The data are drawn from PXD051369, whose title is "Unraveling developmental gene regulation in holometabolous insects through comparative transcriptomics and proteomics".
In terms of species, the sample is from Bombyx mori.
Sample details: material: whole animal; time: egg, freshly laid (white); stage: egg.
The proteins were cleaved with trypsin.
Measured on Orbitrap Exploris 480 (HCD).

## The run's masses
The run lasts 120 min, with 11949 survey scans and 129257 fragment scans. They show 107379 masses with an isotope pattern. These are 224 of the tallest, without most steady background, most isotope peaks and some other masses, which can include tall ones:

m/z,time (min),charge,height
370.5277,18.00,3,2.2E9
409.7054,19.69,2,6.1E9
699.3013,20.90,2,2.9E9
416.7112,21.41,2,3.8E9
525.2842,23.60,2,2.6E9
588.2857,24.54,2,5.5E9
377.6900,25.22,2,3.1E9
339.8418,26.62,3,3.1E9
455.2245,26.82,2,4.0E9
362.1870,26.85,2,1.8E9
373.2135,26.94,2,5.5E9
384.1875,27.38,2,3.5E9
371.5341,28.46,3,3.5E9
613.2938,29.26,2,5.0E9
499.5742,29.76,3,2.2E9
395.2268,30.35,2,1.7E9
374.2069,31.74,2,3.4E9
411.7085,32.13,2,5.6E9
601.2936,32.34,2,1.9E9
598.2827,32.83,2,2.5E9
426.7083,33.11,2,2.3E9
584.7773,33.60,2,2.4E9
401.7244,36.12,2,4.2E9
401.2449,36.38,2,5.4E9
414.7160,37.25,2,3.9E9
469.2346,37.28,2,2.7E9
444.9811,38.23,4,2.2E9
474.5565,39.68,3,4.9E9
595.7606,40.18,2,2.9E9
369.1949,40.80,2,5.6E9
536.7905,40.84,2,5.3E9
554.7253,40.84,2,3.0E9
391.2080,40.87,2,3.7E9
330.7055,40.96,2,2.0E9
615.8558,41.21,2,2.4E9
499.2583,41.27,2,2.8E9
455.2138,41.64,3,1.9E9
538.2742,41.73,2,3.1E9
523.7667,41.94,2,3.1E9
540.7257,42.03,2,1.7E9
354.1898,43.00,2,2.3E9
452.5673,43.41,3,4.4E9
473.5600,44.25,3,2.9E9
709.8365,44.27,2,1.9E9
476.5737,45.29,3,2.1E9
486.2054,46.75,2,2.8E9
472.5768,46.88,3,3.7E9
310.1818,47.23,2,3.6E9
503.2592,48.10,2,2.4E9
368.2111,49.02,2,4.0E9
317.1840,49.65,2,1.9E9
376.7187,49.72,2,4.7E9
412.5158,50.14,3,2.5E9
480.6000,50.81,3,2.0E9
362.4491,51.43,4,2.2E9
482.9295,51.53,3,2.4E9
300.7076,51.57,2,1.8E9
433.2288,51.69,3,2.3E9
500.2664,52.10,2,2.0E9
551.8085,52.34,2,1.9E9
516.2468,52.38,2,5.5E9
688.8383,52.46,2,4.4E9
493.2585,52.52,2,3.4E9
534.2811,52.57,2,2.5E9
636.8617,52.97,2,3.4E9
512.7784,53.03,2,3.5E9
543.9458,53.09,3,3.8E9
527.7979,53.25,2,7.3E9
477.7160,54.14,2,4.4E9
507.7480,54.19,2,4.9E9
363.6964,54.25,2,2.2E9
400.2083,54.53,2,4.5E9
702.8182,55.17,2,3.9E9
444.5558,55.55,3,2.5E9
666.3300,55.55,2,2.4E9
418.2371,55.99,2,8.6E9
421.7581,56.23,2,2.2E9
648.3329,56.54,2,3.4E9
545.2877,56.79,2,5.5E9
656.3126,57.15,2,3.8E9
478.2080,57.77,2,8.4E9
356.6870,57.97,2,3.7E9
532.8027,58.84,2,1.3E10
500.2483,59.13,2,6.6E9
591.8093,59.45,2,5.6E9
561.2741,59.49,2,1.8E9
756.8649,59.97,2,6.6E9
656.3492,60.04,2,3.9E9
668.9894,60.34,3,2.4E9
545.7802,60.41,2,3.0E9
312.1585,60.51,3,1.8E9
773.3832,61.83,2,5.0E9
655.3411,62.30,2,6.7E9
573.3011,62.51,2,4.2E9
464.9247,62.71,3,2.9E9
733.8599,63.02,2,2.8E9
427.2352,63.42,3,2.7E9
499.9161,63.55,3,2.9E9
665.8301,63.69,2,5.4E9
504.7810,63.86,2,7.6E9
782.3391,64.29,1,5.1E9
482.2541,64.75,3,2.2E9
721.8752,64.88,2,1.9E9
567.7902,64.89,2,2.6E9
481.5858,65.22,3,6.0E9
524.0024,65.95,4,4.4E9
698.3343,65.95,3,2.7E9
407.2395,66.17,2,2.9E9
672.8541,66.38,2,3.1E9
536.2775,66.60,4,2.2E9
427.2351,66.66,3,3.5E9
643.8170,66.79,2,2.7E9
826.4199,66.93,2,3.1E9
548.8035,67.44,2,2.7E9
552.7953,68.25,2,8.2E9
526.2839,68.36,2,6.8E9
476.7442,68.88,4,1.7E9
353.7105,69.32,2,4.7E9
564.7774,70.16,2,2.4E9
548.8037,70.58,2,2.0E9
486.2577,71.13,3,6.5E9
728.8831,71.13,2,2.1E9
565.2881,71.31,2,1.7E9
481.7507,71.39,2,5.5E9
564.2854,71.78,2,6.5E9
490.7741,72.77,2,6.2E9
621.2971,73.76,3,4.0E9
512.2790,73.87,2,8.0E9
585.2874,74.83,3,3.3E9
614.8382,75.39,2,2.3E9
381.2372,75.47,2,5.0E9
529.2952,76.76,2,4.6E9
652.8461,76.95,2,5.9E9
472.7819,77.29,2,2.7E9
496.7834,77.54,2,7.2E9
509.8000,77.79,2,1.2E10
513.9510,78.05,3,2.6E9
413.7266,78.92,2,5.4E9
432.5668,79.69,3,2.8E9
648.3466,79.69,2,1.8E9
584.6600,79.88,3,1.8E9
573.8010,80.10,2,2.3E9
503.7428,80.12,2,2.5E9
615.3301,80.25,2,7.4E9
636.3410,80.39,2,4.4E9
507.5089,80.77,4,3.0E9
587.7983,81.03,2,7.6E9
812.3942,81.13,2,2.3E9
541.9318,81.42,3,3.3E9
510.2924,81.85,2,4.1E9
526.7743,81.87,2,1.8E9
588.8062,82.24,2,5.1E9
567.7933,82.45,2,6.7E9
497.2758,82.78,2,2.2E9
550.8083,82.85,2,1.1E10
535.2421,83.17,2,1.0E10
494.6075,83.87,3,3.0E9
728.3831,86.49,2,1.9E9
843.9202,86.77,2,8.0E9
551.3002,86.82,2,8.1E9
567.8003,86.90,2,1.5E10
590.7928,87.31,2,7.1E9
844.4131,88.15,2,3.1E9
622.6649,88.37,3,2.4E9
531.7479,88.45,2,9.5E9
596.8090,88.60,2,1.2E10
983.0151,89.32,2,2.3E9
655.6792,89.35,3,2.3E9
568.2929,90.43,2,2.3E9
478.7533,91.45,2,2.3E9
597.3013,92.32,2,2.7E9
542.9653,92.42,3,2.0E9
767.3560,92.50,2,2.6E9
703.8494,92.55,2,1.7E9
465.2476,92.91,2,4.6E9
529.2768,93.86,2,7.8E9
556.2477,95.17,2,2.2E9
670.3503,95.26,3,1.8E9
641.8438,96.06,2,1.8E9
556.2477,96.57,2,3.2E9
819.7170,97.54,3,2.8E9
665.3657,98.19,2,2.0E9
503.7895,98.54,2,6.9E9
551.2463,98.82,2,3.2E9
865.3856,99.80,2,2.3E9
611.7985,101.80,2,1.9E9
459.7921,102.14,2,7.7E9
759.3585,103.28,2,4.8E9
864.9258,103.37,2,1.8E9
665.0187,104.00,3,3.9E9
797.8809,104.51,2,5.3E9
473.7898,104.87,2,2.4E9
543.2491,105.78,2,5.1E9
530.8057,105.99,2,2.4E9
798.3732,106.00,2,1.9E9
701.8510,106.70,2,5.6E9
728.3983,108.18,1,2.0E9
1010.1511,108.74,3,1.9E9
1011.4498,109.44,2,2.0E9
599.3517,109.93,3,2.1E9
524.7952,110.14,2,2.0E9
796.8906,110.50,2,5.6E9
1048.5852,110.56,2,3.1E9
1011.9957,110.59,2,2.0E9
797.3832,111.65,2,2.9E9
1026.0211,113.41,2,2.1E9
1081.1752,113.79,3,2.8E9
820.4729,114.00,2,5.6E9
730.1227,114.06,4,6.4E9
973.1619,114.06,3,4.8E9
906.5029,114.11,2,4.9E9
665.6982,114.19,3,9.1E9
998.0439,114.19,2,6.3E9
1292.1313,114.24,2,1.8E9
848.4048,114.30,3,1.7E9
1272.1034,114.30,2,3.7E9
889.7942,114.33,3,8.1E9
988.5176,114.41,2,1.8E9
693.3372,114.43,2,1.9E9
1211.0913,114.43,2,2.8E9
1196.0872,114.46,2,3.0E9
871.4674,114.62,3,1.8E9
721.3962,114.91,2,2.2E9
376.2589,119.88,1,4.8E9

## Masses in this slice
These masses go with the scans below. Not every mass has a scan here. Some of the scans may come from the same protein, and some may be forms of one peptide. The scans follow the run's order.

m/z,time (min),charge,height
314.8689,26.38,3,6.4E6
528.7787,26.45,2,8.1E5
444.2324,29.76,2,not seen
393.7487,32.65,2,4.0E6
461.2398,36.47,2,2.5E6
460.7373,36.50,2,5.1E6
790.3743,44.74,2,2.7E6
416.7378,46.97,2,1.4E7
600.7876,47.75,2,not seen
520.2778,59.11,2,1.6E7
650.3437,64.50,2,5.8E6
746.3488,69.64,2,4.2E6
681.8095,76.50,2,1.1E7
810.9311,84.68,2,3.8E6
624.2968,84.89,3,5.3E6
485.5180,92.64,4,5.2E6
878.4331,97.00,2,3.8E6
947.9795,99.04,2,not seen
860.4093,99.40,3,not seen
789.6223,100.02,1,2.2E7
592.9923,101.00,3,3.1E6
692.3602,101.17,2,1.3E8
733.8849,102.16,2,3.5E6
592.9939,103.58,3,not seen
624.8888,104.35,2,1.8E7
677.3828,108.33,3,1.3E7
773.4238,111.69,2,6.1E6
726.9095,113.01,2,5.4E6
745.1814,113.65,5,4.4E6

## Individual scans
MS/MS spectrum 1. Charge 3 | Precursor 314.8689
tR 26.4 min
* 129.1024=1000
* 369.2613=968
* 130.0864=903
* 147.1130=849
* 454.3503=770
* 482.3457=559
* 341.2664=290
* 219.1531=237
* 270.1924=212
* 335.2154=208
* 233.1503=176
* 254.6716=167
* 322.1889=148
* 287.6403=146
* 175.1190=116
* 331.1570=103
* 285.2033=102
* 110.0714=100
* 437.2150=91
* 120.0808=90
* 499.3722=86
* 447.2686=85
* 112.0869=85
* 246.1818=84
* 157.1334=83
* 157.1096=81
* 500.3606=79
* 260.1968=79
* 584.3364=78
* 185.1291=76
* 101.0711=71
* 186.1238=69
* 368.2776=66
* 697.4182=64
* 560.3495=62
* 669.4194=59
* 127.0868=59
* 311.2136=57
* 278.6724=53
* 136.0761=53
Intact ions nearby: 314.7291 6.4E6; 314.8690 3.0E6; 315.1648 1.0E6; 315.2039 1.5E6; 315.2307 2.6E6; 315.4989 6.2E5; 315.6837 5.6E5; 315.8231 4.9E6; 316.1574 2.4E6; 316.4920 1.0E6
Labelled peaks: 147.1130 y1, 246.1818 y2, 285.2033 b2, 584.3364 b5, 697.4182 b6, 129.1024 y1-H2O, 130.0864 y1-NH3, 669.4194 a6, 112.0869 immonium R-NH3
Plausible peptides:
1. RKPMALVK, 99%

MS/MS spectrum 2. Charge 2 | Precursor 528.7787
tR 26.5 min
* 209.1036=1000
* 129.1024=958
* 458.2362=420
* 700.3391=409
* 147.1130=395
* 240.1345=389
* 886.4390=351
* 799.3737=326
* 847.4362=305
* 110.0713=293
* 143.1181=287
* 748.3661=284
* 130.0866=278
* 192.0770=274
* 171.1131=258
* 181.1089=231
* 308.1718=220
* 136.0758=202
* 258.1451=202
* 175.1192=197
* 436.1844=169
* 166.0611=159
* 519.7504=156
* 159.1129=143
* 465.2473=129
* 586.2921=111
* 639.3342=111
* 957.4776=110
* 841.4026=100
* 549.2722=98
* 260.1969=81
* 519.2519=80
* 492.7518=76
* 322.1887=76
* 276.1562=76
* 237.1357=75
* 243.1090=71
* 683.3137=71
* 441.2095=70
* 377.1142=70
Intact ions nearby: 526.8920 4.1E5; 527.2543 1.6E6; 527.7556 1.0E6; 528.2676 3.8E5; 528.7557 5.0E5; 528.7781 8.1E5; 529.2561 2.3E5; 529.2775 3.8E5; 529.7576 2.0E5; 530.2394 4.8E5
Labelled peaks: 175.1192 y1, 458.2362 y4, 586.2921 y5, 700.3391 y6, 886.4390 y8, 957.4776 y9, 171.1131 b2, 258.1451 b3, 441.2095 y4-NH3, 683.3137 y6-NH3, 240.1345 b3-H2O, 143.1181 a2
Plausible peptides:
1. VASVNQPADR, 90%
Further peaks fit a co-eluting peptide: AHVAQLC(cam)EK (2+), giving 147.1130 y1, 209.1036 b2, 276.1562 y2, 308.1718 b3, 436.1844 y3, 549.2722 y4, 748.3661 y6, 847.4362 y7

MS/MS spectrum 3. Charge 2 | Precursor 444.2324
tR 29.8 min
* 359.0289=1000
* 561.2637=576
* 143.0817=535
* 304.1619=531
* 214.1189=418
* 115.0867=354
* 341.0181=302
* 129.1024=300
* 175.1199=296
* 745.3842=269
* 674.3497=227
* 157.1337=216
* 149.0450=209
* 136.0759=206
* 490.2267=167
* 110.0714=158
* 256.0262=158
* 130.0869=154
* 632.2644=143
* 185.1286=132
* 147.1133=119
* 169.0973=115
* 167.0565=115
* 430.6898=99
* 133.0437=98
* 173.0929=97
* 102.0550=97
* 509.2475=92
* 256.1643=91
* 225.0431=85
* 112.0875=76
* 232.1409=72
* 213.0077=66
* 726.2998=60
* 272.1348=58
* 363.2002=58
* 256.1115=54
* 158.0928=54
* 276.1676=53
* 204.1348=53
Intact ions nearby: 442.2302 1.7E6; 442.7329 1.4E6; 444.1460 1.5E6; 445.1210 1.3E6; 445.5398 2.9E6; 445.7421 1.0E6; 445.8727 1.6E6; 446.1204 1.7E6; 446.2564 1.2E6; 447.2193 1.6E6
Labelled peaks: 175.1199 y1, 304.1619 y2, 490.2267 y4, 561.2637 y5, 674.3497 y6, 745.3842 y7, 143.0817 b2, 214.1189 b3, 158.0928 y1-NH3, 115.0867 a2, 157.1337 int. AL-CO, 185.1286 int. AL, 256.1643 int. AAL, 102.0550 immonium E, 112.0875 immonium R-NH3
Plausible peptides:
1. AAALAADER, 99%

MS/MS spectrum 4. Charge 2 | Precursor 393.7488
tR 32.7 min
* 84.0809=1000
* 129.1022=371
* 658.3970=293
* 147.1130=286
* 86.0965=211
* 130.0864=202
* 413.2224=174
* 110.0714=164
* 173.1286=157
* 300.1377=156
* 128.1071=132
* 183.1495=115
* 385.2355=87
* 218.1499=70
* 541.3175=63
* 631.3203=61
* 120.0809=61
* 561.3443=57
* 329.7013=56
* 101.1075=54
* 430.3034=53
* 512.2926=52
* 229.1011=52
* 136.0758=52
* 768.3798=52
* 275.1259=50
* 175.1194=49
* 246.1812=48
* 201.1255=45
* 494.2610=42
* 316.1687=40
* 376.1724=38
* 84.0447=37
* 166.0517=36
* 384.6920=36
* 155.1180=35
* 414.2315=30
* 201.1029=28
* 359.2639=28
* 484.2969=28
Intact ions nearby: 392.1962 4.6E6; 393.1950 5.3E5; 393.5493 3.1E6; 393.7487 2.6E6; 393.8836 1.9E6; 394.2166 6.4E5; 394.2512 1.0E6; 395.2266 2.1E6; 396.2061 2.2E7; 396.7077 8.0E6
Relative to scan 1, this peptide measures about 156.10 Da lighter. The peaks in common include scan 1's y1 and y2. Moved by the same mass: scan 1's b6 to 541.3175 (b5 here).
Labelled peaks: 147.1130 y1, 246.1812 y2, 359.2639 y3, 430.3034 y4, 561.3443 y5, 658.3970 y6, 329.7013 y6^2, 541.3175 b5, 129.1022 y1-H2O, 130.0864 y1-NH3, 101.1075 a1, 385.2355 p-NH3^2, 300.1377 int. PMA, 316.1687 int. MAL, 413.2224 int. PMAL, 512.2926 int. PMALV, 84.0809 immonium K-NH3, 86.0965 immonium L/I
Plausible peptides:
1. KPMALVK, 99%

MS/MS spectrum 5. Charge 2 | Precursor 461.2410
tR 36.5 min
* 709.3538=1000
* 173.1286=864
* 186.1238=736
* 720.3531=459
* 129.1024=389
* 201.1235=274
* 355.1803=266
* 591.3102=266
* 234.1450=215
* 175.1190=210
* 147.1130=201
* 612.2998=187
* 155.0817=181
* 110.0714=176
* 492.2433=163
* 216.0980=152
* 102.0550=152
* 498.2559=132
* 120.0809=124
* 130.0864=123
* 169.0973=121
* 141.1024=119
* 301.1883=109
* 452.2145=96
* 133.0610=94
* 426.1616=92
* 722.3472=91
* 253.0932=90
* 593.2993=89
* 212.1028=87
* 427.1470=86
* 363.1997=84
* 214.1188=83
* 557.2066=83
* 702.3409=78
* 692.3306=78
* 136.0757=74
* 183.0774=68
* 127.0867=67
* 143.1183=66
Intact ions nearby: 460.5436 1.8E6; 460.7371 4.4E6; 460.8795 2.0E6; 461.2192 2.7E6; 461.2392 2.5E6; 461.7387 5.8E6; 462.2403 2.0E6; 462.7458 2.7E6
Labelled peaks: 175.1190 y1, 363.1997 y3, 492.2433 y4, 591.3102 y5, 720.3531 y6, 201.1235 b2, 702.3409 y6-H2O, 173.1286 a2, 102.0550 immonium E
Plausible peptides:
1. SLEVETSR with an M+1 precursor, 99%

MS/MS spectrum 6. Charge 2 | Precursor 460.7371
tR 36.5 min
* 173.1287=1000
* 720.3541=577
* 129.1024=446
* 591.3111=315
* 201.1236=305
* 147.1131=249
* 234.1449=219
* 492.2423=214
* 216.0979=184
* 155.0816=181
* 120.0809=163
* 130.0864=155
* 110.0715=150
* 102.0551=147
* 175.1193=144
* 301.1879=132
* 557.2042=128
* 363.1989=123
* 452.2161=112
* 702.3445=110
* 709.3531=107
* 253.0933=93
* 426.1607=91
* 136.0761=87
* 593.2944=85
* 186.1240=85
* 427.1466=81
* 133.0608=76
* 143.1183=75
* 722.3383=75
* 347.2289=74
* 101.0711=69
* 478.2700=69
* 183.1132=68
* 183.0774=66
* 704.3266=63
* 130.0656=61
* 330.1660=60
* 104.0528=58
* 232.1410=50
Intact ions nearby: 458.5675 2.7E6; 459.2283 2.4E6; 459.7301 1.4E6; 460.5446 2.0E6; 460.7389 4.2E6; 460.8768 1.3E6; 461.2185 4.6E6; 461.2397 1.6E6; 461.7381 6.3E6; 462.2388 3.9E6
Labelled peaks: 175.1193 y1, 363.1989 y3, 492.2423 y4, 591.3111 y5, 720.3541 y6, 201.1236 b2, 330.1660 b3, 702.3445 y6-H2O, 183.1132 b2-H2O, 173.1287 a2, 102.0551 immonium E
Plausible peptides:
1. SLEVETSR, 99%

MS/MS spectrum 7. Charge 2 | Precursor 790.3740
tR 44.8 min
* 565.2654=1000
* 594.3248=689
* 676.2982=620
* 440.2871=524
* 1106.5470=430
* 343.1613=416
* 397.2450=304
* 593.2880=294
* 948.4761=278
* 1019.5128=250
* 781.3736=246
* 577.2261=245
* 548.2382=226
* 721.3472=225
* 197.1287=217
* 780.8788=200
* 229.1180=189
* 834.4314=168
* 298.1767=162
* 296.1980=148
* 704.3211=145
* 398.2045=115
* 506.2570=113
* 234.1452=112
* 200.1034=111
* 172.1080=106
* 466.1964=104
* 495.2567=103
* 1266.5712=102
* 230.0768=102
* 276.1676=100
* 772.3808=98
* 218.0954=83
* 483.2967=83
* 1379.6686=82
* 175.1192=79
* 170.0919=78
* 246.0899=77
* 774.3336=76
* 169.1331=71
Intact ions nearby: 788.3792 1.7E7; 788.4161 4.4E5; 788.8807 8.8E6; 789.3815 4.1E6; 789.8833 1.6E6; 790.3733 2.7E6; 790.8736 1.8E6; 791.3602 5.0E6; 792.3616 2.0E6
Labelled peaks: 234.1452 y2, 506.2570 y5, 593.2880 y6, 721.3472 y7, 834.4314 y8, 948.4761 y9, 1019.5128 y10, 1106.5470 y11, 229.1180 b2, 343.1613 b3, 704.3211 y7-NH3, 781.3736 p-H2O^2
Plausible peptides:
1. LDNMSANIQSSNASK, 99%

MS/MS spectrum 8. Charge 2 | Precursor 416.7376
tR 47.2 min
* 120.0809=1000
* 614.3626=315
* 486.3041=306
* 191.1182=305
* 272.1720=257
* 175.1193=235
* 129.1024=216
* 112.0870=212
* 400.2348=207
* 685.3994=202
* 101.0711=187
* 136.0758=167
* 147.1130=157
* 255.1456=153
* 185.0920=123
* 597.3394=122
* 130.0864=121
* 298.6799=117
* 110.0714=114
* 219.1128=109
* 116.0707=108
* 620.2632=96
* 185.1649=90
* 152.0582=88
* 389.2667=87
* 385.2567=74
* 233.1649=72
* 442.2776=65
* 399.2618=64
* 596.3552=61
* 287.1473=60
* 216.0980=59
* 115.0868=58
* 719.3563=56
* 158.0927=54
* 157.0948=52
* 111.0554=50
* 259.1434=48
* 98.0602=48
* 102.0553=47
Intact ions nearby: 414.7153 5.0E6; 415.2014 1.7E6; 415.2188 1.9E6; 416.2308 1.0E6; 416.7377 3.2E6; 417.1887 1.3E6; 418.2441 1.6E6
Labelled peaks: 175.1193 y1, 272.1720 y2, 385.2567 y3, 486.3041 y4, 614.3626 y5, 685.3994 y6, 219.1128 b2, 158.0927 y1-NH3, 255.1456 y2-NH3, 596.3552 y5-H2O, 597.3394 y5-NH3, 298.6799 y5-H2O^2, 191.1182 a2, 101.0711 immonium Q, 112.0870 immonium R-NH3, 120.0809 immonium F
Plausible peptides:
1. FAQTIPR, 99%

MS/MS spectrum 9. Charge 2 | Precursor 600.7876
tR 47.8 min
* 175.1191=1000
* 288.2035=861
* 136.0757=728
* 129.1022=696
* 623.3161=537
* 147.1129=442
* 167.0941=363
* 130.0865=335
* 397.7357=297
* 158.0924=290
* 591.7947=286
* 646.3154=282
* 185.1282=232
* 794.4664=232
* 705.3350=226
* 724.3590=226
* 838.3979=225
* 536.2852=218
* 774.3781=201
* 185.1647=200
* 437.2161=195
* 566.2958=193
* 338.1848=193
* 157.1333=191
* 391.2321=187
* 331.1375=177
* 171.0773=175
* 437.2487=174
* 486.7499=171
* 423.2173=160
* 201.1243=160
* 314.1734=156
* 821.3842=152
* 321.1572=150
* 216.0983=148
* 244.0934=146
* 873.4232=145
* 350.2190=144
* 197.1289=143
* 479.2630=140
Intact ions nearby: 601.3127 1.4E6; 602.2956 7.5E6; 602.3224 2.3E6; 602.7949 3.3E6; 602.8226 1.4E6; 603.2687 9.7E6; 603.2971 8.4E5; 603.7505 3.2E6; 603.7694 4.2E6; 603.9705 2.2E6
Labelled peaks: -
Plausible peptides: not identified

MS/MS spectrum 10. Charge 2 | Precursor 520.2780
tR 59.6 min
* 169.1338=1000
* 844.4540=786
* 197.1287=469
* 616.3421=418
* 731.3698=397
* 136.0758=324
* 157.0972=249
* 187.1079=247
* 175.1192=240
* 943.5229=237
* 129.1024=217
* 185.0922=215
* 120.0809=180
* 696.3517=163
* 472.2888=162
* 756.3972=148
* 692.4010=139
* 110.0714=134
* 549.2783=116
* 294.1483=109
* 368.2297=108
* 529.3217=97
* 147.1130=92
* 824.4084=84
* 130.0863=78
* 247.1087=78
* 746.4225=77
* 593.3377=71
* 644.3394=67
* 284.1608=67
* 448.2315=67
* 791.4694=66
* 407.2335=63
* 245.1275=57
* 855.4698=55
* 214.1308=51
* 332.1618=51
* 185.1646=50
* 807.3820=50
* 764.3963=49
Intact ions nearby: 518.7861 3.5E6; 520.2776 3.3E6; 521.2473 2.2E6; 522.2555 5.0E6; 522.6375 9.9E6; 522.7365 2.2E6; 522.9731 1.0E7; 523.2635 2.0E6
Labelled peaks: 147.1130 y1, 294.1483 y2, 407.2335 y3, 764.3963 y6, 746.4225 b6, 129.1024 y1-H2O, 130.0863 y1-NH3, 120.0809 immonium F
Plausible peptides:
1. KFDIEIM(ox)K, 70%
2. anything else, 30%

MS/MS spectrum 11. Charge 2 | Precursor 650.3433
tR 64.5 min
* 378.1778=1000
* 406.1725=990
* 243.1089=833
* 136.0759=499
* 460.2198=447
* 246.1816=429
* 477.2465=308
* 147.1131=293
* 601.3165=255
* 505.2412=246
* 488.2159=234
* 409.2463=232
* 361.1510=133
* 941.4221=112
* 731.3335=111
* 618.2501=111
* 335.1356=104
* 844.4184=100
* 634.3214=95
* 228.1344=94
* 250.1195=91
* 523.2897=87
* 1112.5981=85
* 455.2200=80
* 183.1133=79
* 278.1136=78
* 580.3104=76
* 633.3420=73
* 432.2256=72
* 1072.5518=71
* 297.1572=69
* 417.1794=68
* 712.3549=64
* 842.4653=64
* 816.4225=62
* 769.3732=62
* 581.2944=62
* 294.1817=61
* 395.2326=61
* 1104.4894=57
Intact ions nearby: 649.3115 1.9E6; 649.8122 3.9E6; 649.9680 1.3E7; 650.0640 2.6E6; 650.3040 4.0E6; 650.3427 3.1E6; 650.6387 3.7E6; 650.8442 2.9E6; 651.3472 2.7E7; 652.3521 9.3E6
Labelled peaks: 147.1131 y1, 601.3165 y5, 842.4653 y7, 1072.5518 y9, 228.1344 b2, 712.3549 y6-NH3, 477.2465 y8-H2O^2
Plausible peptides:
1. INTELQPLEDK, 90%
Further peaks fit a co-eluting peptide: GSSDDRIIYGDSTADTFK (3+), giving 294.1817 y2, 581.2944 y5, 618.2501 b6, 731.3335 b7, 769.3732 y7, 844.4184 b8, 941.4221 y9, 1104.4894 y10

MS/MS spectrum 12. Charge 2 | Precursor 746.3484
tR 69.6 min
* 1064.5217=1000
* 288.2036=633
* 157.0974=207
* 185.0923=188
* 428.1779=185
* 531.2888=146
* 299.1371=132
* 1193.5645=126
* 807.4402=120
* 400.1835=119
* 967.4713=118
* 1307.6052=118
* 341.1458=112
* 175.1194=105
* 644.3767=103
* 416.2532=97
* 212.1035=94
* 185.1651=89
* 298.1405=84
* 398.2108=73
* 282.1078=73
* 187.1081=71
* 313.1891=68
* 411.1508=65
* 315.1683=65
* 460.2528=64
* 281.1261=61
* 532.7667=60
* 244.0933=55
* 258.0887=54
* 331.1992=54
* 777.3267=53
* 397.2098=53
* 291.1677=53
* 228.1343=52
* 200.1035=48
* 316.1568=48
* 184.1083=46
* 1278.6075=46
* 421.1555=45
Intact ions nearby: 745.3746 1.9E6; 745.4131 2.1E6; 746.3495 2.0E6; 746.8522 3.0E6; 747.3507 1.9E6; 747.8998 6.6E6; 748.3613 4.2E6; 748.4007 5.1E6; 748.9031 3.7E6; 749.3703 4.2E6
Labelled peaks: 175.1194 y1, 288.2036 y2, 460.2528 y4, 531.2888 y5, 644.3767 y6, 807.4402 y7, 967.4713 y8, 1064.5217 y9, 532.7667 y9^2, 1193.5645 y10, 1307.6052 y11, 185.0923 b2, 299.1371 b3, 428.1779 b4, 281.1261 b3-H2O, 282.1078 b3-NH3, 411.1508 b4-NH3, 157.0974 a2, 400.1835 a4, 184.1083 int. PN-CO, 212.1035 int. PN, 244.0933 int. NE, 341.1458 int. PNE, 421.1555 int. PC(cam)Y
Plausible peptides:
1. SPNEPC(cam)YLAGDIR, 99%

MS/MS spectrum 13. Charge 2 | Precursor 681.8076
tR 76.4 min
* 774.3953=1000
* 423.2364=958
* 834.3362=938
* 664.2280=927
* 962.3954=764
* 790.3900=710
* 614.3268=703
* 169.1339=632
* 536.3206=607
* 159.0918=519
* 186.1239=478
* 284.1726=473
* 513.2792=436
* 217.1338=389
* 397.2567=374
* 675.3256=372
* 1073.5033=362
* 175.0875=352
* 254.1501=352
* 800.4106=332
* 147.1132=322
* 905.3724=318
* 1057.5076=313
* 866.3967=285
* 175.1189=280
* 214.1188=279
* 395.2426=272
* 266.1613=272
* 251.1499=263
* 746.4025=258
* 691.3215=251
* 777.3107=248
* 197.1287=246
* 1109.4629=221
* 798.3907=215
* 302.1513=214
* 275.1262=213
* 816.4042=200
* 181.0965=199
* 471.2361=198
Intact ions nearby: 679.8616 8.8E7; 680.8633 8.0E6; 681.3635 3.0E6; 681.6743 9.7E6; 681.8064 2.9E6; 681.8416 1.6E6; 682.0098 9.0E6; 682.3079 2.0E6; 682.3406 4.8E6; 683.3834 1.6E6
Labelled peaks: -
Plausible peptides: unassigned

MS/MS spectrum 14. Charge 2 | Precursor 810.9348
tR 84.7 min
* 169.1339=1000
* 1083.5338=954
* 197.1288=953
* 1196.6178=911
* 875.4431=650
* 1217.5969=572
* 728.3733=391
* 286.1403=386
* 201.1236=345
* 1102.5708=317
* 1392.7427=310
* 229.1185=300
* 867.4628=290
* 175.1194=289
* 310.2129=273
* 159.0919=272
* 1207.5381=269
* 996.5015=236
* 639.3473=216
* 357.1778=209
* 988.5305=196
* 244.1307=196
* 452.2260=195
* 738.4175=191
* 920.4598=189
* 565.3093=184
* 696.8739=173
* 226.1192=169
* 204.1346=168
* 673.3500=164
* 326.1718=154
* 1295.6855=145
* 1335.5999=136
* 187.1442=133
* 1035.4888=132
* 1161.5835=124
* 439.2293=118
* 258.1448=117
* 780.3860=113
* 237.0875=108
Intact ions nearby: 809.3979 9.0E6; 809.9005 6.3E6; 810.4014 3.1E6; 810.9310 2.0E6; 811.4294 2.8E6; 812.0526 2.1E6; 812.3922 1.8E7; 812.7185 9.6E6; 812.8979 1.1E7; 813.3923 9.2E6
Labelled peaks: 175.1194 y1, 439.2293 y3, 639.3473 y5, 738.4175 y6, 867.4628 y7, 996.5015 y8, 1083.5338 y9, 1196.6178 y10, 1295.6855 y11, 1392.7427 y12, 696.8739 y12^2, 229.1185 b2, 326.1718 b3, 201.1236 a2, 310.2129 int. PVL
Plausible peptides:
1. VEPVLSEEVTVTYR, 90%

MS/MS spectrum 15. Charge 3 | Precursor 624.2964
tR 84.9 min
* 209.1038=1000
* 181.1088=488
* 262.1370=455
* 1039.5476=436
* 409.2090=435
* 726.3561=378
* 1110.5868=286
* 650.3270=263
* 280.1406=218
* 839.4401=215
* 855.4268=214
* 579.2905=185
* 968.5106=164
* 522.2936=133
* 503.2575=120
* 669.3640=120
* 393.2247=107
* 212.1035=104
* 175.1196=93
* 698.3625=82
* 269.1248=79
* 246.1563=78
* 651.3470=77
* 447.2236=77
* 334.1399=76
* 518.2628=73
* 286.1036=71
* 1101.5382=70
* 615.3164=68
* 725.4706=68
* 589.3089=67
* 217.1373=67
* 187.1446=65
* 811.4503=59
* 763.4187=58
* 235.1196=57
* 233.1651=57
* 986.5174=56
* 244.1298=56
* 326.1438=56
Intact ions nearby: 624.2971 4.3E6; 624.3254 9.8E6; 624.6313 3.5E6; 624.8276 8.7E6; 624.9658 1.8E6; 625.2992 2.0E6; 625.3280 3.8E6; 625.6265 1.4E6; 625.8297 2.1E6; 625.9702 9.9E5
Labelled peaks: 175.1196 y1, 246.1563 y2, 503.2575 y4, 650.3270 y5, 763.4187 y6
Plausible peptides:
1. LNPHWDDETLFQEAR, 90%
Further peaks fit a co-eluting peptide: HAALGEFIFDK (2+), giving 209.1038 b2, 280.1406 b3, 393.2247 b4, 409.2090 y3, 522.2936 y4, 579.2905 b6, 669.3640 y5, 726.3561 b7, 839.4401 b8, 855.4268 y7, 968.5106 y8, 986.5174 b9, 1039.5476 y9, 1101.5382 b10, 1110.5868 y10

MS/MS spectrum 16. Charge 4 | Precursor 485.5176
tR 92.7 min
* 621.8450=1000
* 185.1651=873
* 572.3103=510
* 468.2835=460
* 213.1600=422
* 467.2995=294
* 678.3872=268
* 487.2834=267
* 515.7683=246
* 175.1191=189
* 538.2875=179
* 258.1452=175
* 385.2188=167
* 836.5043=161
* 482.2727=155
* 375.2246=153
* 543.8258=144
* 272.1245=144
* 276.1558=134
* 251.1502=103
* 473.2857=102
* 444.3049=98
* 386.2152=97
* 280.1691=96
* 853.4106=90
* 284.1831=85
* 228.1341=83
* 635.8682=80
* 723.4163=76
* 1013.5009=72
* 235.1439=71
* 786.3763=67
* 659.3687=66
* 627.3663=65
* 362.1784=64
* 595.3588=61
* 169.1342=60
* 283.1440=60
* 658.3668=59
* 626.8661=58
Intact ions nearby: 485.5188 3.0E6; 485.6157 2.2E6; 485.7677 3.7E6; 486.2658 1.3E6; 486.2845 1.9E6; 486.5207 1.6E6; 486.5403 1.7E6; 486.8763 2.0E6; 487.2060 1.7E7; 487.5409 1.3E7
Labelled peaks: 276.1558 y2, 375.2246 y3, 538.2875 y4, 853.4106 y7, 385.2188 b3, 482.2727 b4, 595.3588 b5, 723.4163 b6, 836.5043 b7, 487.2834 b8^2, 543.8258 b9^2, 635.8682 b11^2, 258.1452 y2-H2O, 626.8661 b11-H2O^2, 627.3663 b11-H2O^2 M+1
Plausible peptides:
1. LRDPLQIHLPSMYVEK, 99%

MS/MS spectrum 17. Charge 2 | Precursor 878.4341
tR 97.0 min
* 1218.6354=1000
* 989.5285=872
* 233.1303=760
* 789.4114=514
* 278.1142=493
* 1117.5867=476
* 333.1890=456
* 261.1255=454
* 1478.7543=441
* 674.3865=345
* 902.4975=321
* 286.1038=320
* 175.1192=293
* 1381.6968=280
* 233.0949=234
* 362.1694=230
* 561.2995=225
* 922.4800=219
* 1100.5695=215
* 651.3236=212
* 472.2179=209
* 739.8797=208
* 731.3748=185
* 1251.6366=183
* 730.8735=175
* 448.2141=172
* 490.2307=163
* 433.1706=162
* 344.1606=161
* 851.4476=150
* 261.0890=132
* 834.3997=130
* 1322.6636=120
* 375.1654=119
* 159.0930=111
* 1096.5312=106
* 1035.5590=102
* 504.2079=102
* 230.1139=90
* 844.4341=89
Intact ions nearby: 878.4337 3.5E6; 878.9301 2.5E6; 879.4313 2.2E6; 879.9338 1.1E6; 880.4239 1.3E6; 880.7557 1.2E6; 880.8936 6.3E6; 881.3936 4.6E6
Labelled peaks: 175.1192 y1, 333.1890 y3, 448.2141 y4, 561.2995 y5, 674.3865 y6, 789.4114 y7, 902.4975 y8, 989.5285 y9, 1117.5867 y10, 1218.6354 y11, 1381.6968 y12, 1478.7543 y13, 739.8797 y13^2, 278.1142 b2, 375.1654 b3, 1100.5695 y10-NH3, 730.8735 y13-H2O^2, 261.0890 b2-NH3, 230.1139 int. TQ, 233.1303 int. PY-CO, 261.1255 int. PY, 344.1606 int. PYT-H2O, 362.1694 int. PYT, 490.2307 int. PYTQ, 731.3748 y13-H2O^2 M+1
Plausible peptides:
1. YNPYTQSIDILDSAR, 99%

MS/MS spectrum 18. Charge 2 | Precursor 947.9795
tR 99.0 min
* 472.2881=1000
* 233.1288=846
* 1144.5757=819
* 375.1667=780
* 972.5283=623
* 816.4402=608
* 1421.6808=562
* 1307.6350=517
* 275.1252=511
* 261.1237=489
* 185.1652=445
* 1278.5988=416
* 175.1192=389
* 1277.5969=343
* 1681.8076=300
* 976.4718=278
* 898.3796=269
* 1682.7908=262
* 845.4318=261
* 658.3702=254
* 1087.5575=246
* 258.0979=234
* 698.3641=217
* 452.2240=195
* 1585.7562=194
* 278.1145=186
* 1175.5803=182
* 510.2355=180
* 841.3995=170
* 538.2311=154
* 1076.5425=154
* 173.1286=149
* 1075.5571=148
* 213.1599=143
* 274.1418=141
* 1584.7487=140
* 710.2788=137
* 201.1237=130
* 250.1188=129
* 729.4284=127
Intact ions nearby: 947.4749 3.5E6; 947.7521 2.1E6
Labelled peaks: 175.1192 y1, 472.2881 y4, 658.3702 y5, 816.4402 y7, 972.5283 y9, 1087.5575 y10, 1144.5757 y11, 1307.6350 y12, 1421.6808 y13, 1584.7487 y14, 1681.8076 y15, 841.3995 y15^2, 213.1599 b2, 185.1652 a2, 173.1286 int. IS-CO, 201.1237 int. IS, 233.1288 int. PY-CO, 250.1188 int. YN-CO, 261.1237 int. PY, 278.1145 int. YN, 375.1667 int. PYN, 538.2311 int. PYNY, 710.2788 int. PYNYGD, 1585.7562 y14 M+1
Plausible peptides:
1. LVPYNYGDGVSAWPISR with an M+1 precursor, 99%

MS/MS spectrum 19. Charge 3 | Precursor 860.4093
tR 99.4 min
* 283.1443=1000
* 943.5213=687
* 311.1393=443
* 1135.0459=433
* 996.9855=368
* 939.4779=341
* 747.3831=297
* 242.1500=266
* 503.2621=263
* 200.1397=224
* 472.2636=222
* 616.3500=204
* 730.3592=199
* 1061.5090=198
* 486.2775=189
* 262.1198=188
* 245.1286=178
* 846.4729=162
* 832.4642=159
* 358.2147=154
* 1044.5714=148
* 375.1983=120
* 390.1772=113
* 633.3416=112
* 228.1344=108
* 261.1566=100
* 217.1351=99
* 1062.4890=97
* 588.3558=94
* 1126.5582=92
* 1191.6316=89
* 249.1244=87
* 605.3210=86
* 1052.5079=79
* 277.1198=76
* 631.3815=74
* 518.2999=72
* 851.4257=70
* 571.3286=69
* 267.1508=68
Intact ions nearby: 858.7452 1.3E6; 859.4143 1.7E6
Labelled peaks: 518.2999 y4, 631.3815 y5, 846.4729 y7, 943.5213 y8, 472.2636 y8^2, 1044.5714 y9, 1191.6316 y10, 939.4779 y17^2, 996.9855 y18^2, 1061.5090 y19^2, 1135.0459 y20^2, 311.1393 b2, 1052.5079 y19-H2O^2, 283.1443 a2, 242.1500 int. QL, 249.1244 int. FT, 277.1198 int. FE
Plausible peptides:
1. YFFEN(deam)GADRDTAFTPSQLETIR, 90%

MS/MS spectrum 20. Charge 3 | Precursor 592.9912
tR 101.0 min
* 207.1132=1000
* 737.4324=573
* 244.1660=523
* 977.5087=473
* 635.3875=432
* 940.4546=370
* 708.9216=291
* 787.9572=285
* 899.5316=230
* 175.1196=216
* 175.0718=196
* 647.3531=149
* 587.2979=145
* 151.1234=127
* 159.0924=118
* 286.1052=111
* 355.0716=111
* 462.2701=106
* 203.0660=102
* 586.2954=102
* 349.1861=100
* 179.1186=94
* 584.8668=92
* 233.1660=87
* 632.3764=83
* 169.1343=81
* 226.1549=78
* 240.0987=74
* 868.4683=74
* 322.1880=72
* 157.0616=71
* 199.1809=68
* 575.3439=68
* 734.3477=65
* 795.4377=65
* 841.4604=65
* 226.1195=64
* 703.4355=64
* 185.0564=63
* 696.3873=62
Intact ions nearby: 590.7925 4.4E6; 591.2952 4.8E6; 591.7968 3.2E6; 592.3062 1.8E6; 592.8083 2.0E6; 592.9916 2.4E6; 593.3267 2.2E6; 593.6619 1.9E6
Labelled peaks: 175.1196 y1, 349.1861 y3, 462.2701 y4, 575.3439 y5, 632.3764 y6, 899.5316 y9, 584.8668 y11^2, 635.3875 y12^2, 708.9216 y13^2, 737.4324 y14^2, 787.9572 y15^2, 203.0660 b2, 185.0564 b2-H2O, 286.1052 b3-H2O, 175.0718 a2
Plausible peptides:
1. DSTGFTLRPVAGLLSSR, 99%

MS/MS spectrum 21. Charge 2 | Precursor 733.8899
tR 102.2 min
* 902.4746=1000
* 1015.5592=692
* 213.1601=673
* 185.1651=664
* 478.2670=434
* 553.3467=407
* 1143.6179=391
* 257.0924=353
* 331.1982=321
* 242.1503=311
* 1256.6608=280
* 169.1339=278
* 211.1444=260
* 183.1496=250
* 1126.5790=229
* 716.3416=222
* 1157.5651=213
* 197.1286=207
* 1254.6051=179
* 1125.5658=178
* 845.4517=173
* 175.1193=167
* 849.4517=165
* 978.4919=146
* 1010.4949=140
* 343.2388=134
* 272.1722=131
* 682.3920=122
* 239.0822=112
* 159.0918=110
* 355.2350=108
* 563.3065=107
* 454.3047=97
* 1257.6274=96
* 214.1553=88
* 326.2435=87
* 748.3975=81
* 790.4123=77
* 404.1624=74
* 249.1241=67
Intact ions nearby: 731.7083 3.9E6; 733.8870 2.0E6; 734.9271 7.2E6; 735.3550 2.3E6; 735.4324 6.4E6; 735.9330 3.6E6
Labelled peaks: 343.2388 y3, 790.4123 y7, 1010.4949 y9, 1157.5651 y10, 211.1444 b2, 183.1496 a2
Plausible peptides:
1. LPVFGYGFQDPVK, 90%

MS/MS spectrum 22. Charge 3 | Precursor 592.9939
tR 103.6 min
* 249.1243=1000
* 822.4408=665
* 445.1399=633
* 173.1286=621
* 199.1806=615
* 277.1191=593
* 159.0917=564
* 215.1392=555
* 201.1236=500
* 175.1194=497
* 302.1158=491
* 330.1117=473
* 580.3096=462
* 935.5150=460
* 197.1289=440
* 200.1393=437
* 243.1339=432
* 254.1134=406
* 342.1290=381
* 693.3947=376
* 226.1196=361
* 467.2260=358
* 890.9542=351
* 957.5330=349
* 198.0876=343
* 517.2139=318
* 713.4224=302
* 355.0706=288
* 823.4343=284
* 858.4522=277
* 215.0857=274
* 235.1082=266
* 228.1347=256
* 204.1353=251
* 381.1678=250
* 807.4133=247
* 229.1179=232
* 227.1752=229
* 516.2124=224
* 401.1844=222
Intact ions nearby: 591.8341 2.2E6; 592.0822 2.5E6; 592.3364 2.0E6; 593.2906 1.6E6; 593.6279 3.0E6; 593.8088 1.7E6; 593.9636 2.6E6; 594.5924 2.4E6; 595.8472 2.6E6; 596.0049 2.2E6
Labelled peaks: 175.1194 y1, 467.2260 y3, 580.3096 y4, 693.3947 y5, 822.4408 y6, 935.5150 y7, 823.4343 b7-H2O
Plausible peptides:
1. QDELLNKLEILYER with an M+1 precursor, 90%

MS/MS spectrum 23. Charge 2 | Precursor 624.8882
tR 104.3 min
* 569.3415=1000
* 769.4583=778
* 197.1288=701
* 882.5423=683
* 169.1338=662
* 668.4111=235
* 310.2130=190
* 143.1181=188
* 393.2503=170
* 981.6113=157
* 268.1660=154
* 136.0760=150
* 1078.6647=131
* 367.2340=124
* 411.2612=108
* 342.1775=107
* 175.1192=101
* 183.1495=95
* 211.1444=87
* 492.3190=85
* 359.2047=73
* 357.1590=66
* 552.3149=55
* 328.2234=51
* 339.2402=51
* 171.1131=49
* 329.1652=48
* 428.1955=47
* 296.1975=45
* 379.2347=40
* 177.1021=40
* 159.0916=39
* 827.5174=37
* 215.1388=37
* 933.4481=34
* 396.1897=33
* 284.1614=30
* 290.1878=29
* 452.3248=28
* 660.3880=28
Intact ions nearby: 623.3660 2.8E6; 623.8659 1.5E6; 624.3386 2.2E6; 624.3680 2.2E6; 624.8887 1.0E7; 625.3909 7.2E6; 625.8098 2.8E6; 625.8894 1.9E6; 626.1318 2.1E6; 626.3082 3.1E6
Labelled peaks: 175.1192 y1, 359.2047 y3, 569.3415 y5, 668.4111 y6, 769.4583 y7, 882.5423 y8, 981.6113 y9, 1078.6647 y10, 171.1131 b2, 268.1660 b3, 367.2340 b4, 342.1775 y3-NH3, 552.3149 y5-NH3, 143.1181 a2, 339.2402 a4, 169.1338 int. PV-CO, 183.1495 int. LP-CO, 197.1288 int. PV, 211.1444 int. LP, 215.1388 int. IT, 310.2130 int. LPV, 411.2612 int. PVIT
Plausible peptides:
1. GLPVITVPLPSR, 99%

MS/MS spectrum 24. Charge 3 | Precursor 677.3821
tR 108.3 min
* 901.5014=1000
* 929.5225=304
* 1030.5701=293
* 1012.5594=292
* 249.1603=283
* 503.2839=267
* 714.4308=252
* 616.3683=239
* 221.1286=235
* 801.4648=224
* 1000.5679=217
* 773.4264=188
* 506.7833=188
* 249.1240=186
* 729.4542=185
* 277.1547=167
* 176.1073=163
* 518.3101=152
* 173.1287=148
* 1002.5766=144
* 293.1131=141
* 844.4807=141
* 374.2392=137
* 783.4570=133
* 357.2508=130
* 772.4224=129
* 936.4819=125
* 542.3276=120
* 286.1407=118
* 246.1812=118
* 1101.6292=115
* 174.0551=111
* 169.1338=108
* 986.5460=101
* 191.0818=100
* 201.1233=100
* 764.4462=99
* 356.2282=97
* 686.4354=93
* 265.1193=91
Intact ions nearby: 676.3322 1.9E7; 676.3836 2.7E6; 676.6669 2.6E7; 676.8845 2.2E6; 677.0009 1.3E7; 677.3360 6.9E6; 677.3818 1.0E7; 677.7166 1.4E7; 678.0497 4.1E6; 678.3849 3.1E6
Labelled peaks: 246.1812 y2, 374.2392 y3, 503.2839 y4, 616.3683 y5, 729.4542 y6, 844.4807 y7, 901.5014 y8, 1000.5679 y9, 249.1240 b2, 518.3101 b4, 714.4308 b6, 801.4648 b7, 929.5225 b8, 1030.5701 b9, 356.2282 y6-H2O^2, 783.4570 b7-H2O, 1012.5594 b9-H2O, 506.7833 b9-H2O^2, 221.1286 a2, 686.4354 a6, 1002.5766 a9, 173.1287 int. TV-CO, 201.1233 int. TV, 286.1407 int. GDL
Plausible peptides:
1. FTLRPVSQTVGDLLEQVK, 99%

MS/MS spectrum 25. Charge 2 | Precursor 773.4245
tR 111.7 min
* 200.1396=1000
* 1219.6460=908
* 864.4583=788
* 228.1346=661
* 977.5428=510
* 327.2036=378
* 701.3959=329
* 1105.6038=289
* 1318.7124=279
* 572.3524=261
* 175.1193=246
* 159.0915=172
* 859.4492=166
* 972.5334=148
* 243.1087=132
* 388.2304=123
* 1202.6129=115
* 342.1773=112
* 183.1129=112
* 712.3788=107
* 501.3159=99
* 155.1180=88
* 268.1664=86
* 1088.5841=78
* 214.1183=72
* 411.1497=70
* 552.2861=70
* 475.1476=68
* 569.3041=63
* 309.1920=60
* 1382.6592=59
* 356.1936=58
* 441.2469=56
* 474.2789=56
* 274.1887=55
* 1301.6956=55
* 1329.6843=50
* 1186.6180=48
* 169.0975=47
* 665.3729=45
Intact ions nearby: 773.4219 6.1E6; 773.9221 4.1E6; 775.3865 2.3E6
Labelled peaks: 175.1193 y1, 274.1887 y2, 388.2304 y3, 501.3159 y4, 572.3524 y5, 701.3959 y6, 864.4583 y7, 977.5428 y8, 1105.6038 y9, 1219.6460 y10, 1318.7124 y11, 228.1346 b2, 327.2036 b3, 441.2469 b4, 569.3041 b5, 1088.5841 y9-NH3, 1202.6129 y10-NH3, 1301.6956 y11-NH3, 309.1920 b3-H2O, 200.1396 a2, 214.1183 int. VN, 243.1087 int. NQ, 342.1773 int. VNQ, 356.1936 int. NQL
Plausible peptides:
1. NLVNQLYEALNVR, 99%

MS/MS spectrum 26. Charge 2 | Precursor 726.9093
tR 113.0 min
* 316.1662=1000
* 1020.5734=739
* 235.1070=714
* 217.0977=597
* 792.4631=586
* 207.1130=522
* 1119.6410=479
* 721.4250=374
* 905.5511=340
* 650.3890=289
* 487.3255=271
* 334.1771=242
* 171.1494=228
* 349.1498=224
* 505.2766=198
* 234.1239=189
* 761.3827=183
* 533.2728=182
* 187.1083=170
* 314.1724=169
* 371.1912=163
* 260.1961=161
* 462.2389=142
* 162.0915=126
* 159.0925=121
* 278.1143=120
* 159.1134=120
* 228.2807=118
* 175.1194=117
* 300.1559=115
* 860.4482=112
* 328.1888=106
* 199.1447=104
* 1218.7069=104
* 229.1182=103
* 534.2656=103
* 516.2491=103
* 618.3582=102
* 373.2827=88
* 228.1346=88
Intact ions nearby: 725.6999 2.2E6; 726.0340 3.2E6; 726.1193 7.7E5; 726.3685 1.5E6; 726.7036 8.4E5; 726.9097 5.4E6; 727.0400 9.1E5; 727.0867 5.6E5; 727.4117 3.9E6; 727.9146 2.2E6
Labelled peaks: 260.1961 y2, 373.2827 y3, 487.3255 y4, 650.3890 y5, 721.4250 y6, 792.4631 y7, 905.5511 y8, 1020.5734 y9, 1119.6410 y10, 1218.7069 y11, 235.1070 b2, 334.1771 b3, 217.0977 b2-H2O, 316.1662 b3-H2O, 207.1130 a2, 159.1134 int. SV-CO, 171.1494 int. VV-CO, 187.1083 int. SV, 199.1447 int. VV, 228.1346 int. NL, 229.1182 int. DL, 278.1143 int. YN, 300.1559 int. DLA, 314.1724 int. VVD, 328.1888 int. VDL, 349.1498 int. AYN, 371.1912 int. DLAA, 462.2389 int. AYNL
Plausible peptides:
1. FSVVDLAAYNLIK, 99%

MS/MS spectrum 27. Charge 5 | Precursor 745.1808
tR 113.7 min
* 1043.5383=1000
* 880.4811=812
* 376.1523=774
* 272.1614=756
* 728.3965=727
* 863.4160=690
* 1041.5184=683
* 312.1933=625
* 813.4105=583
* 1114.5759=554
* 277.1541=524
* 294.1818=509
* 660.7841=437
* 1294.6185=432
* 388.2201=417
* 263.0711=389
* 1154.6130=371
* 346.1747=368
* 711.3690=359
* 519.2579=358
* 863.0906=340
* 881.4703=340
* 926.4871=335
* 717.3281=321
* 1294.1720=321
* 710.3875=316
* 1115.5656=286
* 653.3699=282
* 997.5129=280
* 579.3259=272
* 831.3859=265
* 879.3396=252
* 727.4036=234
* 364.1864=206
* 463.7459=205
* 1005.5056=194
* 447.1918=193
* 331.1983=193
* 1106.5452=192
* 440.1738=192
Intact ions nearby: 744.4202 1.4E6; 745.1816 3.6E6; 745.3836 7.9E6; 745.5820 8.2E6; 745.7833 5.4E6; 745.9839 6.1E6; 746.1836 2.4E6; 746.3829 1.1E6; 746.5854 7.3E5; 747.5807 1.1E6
Labelled peaks: 653.3699 y5, 813.4105 y6, 926.4871 y7, 463.7459 y7^2, 1041.5184 y8, 1154.6130 y9, 1106.5452 y18^2, 863.0906 y21^3, 277.1541 b2, 364.1864 b3, 711.3690 b6, 346.1747 b3-H2O, 272.1614 int. SLA, 294.1818 int. PTI-H2O, 312.1933 int. PTI, 376.1523 int. PYD
Plausible peptides:
1. YLSLAYPTIIPYDHNDHIVDNLLDIC(cam)HVLER, 90%

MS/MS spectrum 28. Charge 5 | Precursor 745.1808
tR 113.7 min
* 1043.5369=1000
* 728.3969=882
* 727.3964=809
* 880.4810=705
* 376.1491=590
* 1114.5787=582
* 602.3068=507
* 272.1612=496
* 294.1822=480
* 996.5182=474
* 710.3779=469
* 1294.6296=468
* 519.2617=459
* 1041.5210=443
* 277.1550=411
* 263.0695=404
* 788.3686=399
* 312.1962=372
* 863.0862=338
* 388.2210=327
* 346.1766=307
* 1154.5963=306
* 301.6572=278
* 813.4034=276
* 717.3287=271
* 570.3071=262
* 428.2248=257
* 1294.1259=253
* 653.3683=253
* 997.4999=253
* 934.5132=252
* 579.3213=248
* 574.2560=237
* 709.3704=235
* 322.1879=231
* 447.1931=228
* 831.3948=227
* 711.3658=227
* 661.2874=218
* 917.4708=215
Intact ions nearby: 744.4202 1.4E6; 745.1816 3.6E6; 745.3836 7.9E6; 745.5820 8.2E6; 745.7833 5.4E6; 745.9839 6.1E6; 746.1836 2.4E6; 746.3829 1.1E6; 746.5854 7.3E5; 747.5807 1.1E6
Same precursor as scan 27 and at about the same time. The peaks in common include scan 27's b2, b6, y5, y6, y8, y9 and y21^3.
Labelled peaks: 653.3683 y5, 813.4034 y6, 1041.5210 y8, 1154.5963 y9, 570.3071 y14^3, 1294.1259 y21^2, 863.0862 y21^3, 277.1550 b2, 711.3658 b6, 346.1766 b3-H2O, 1294.6296 y21^2 M+1
Plausible peptides:
1. YLSLAYPTIIPYDHNDHIVDNLLDIC(cam)HVLER, 90%

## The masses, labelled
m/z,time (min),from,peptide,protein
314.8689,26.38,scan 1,RKPMALVK,S15
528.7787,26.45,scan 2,VASVNQPADR,Peroxidase (A0A8R2QUP0)
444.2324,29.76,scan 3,AAALAADER,Calcium uniporter protein (A0A8R2AM41)
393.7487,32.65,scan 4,KPMALVK,S15
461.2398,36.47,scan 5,SLEVETSR with an M+1 precursor,Calcium uniporter protein (A0A8R2AM41)
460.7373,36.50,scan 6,SLEVETSR,Calcium uniporter protein (A0A8R2AM41)
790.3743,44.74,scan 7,LDNMSANIQSSNASK,AIMP2 thioredoxin-like domain-containing protein (A0A8R2APK7)
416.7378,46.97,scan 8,FAQTIPR,phenylalanine 4-monooxygenase (A0A8R1WLS8)
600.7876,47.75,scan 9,unassigned,-
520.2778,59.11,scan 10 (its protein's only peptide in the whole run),KFDIEIM(ox)K (uncertain),"Uncharacterized protein (A0A8R1WFD6), if the peptide is right (rests on one peptide)"
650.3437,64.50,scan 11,INTELQPLEDK,Calcium uniporter protein (A0A8R2AM41)
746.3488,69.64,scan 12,SPNEPC(cam)YLAGDIR,Peroxidase (A0A8R2QUP0)
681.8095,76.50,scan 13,unassigned,-
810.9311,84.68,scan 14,VEPVLSEEVTVTYR,Calcium uniporter protein (A0A8R2AM41)
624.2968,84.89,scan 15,LNPHWDDETLFQEAR,Peroxidase (A0A8R2QUP0)
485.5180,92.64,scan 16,LRDPLQIHLPSMYVEK,Calcium uniporter protein (A0A8R2AM41)
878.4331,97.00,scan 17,YNPYTQSIDILDSAR,phenylalanine 4-monooxygenase (A0A8R1WLS8)
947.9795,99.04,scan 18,LVPYNYGDGVSAWPISR with an M+1 precursor,Peroxidase (A0A8R2QUP0)
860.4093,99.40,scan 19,YFFEN(deam)GADRDTAFTPSQLETIR,Peroxidase (A0A8R2QUP0)
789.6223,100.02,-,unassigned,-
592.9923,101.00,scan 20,DSTGFTLRPVAGLLSSR,phenylalanine 4-monooxygenase (A0A8R1WLS8)
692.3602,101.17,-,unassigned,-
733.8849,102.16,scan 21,LPVFGYGFQDPVK,Peroxidase (A0A8R2QUP0)
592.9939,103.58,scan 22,QDELLNKLEILYER with an M+1 precursor,AIMP2 thioredoxin-like domain-containing protein (A0A8R2APK7)
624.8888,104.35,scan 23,GLPVITVPLPSR,Calcium uniporter protein (A0A8R2AM41)
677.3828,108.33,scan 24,FTLRPVSQTVGDLLEQVK,Calcium uniporter protein (A0A8R2AM41)
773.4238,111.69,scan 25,NLVNQLYEALNVR,Calcium uniporter protein (A0A8R2AM41)
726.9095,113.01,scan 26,FSVVDLAAYNLIK,AIMP2 thioredoxin-like domain-containing protein (A0A8R2APK7)
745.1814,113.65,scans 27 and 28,YLSLAYPTIIPYDHNDHIVDNLLDIC(cam)HVLER,AIMP2 thioredoxin-like domain-containing protein (A0A8R2APK7)

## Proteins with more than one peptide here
- Scans 1 and 4: 2 peptides of 40S ribosomal protein S15 (S15, Q66SV9). These scans cover residues 53-60 of its 147 residues.
- Scans 2, 12, 15, 18, 19 and 21: 6 peptides of Peroxidase (A0A8R2QUP0). These scans cover residues 53-75, 139-155, 329-341, 369-383 and 616-637 of its 692 residues.
- Scans 3, 5, 6, 11, 14, 16, 23, 24 and 25: 8 peptides of Calcium uniporter protein (A0A8R2AM41). These scans cover residues 65-78, 80-91, 97-114, 123-131, 180-192, 209-219, 222-229 and 333-348 of its 374 residues.
- Scans 7, 22, 26, 27 and 28: 4 peptides of AIMP2 thioredoxin-like domain-containing protein (101741291, A0A8R2APK7). These scans cover residues 62-75, 85-99, 198-228 and 254-266 of its 288 residues.
- Scans 8, 17 and 20: 3 peptides of phenylalanine 4-monooxygenase (101742825, A0A8R1WLS8). These scans cover residues 257-273, 423-429 and 435-449 of its 472 residues.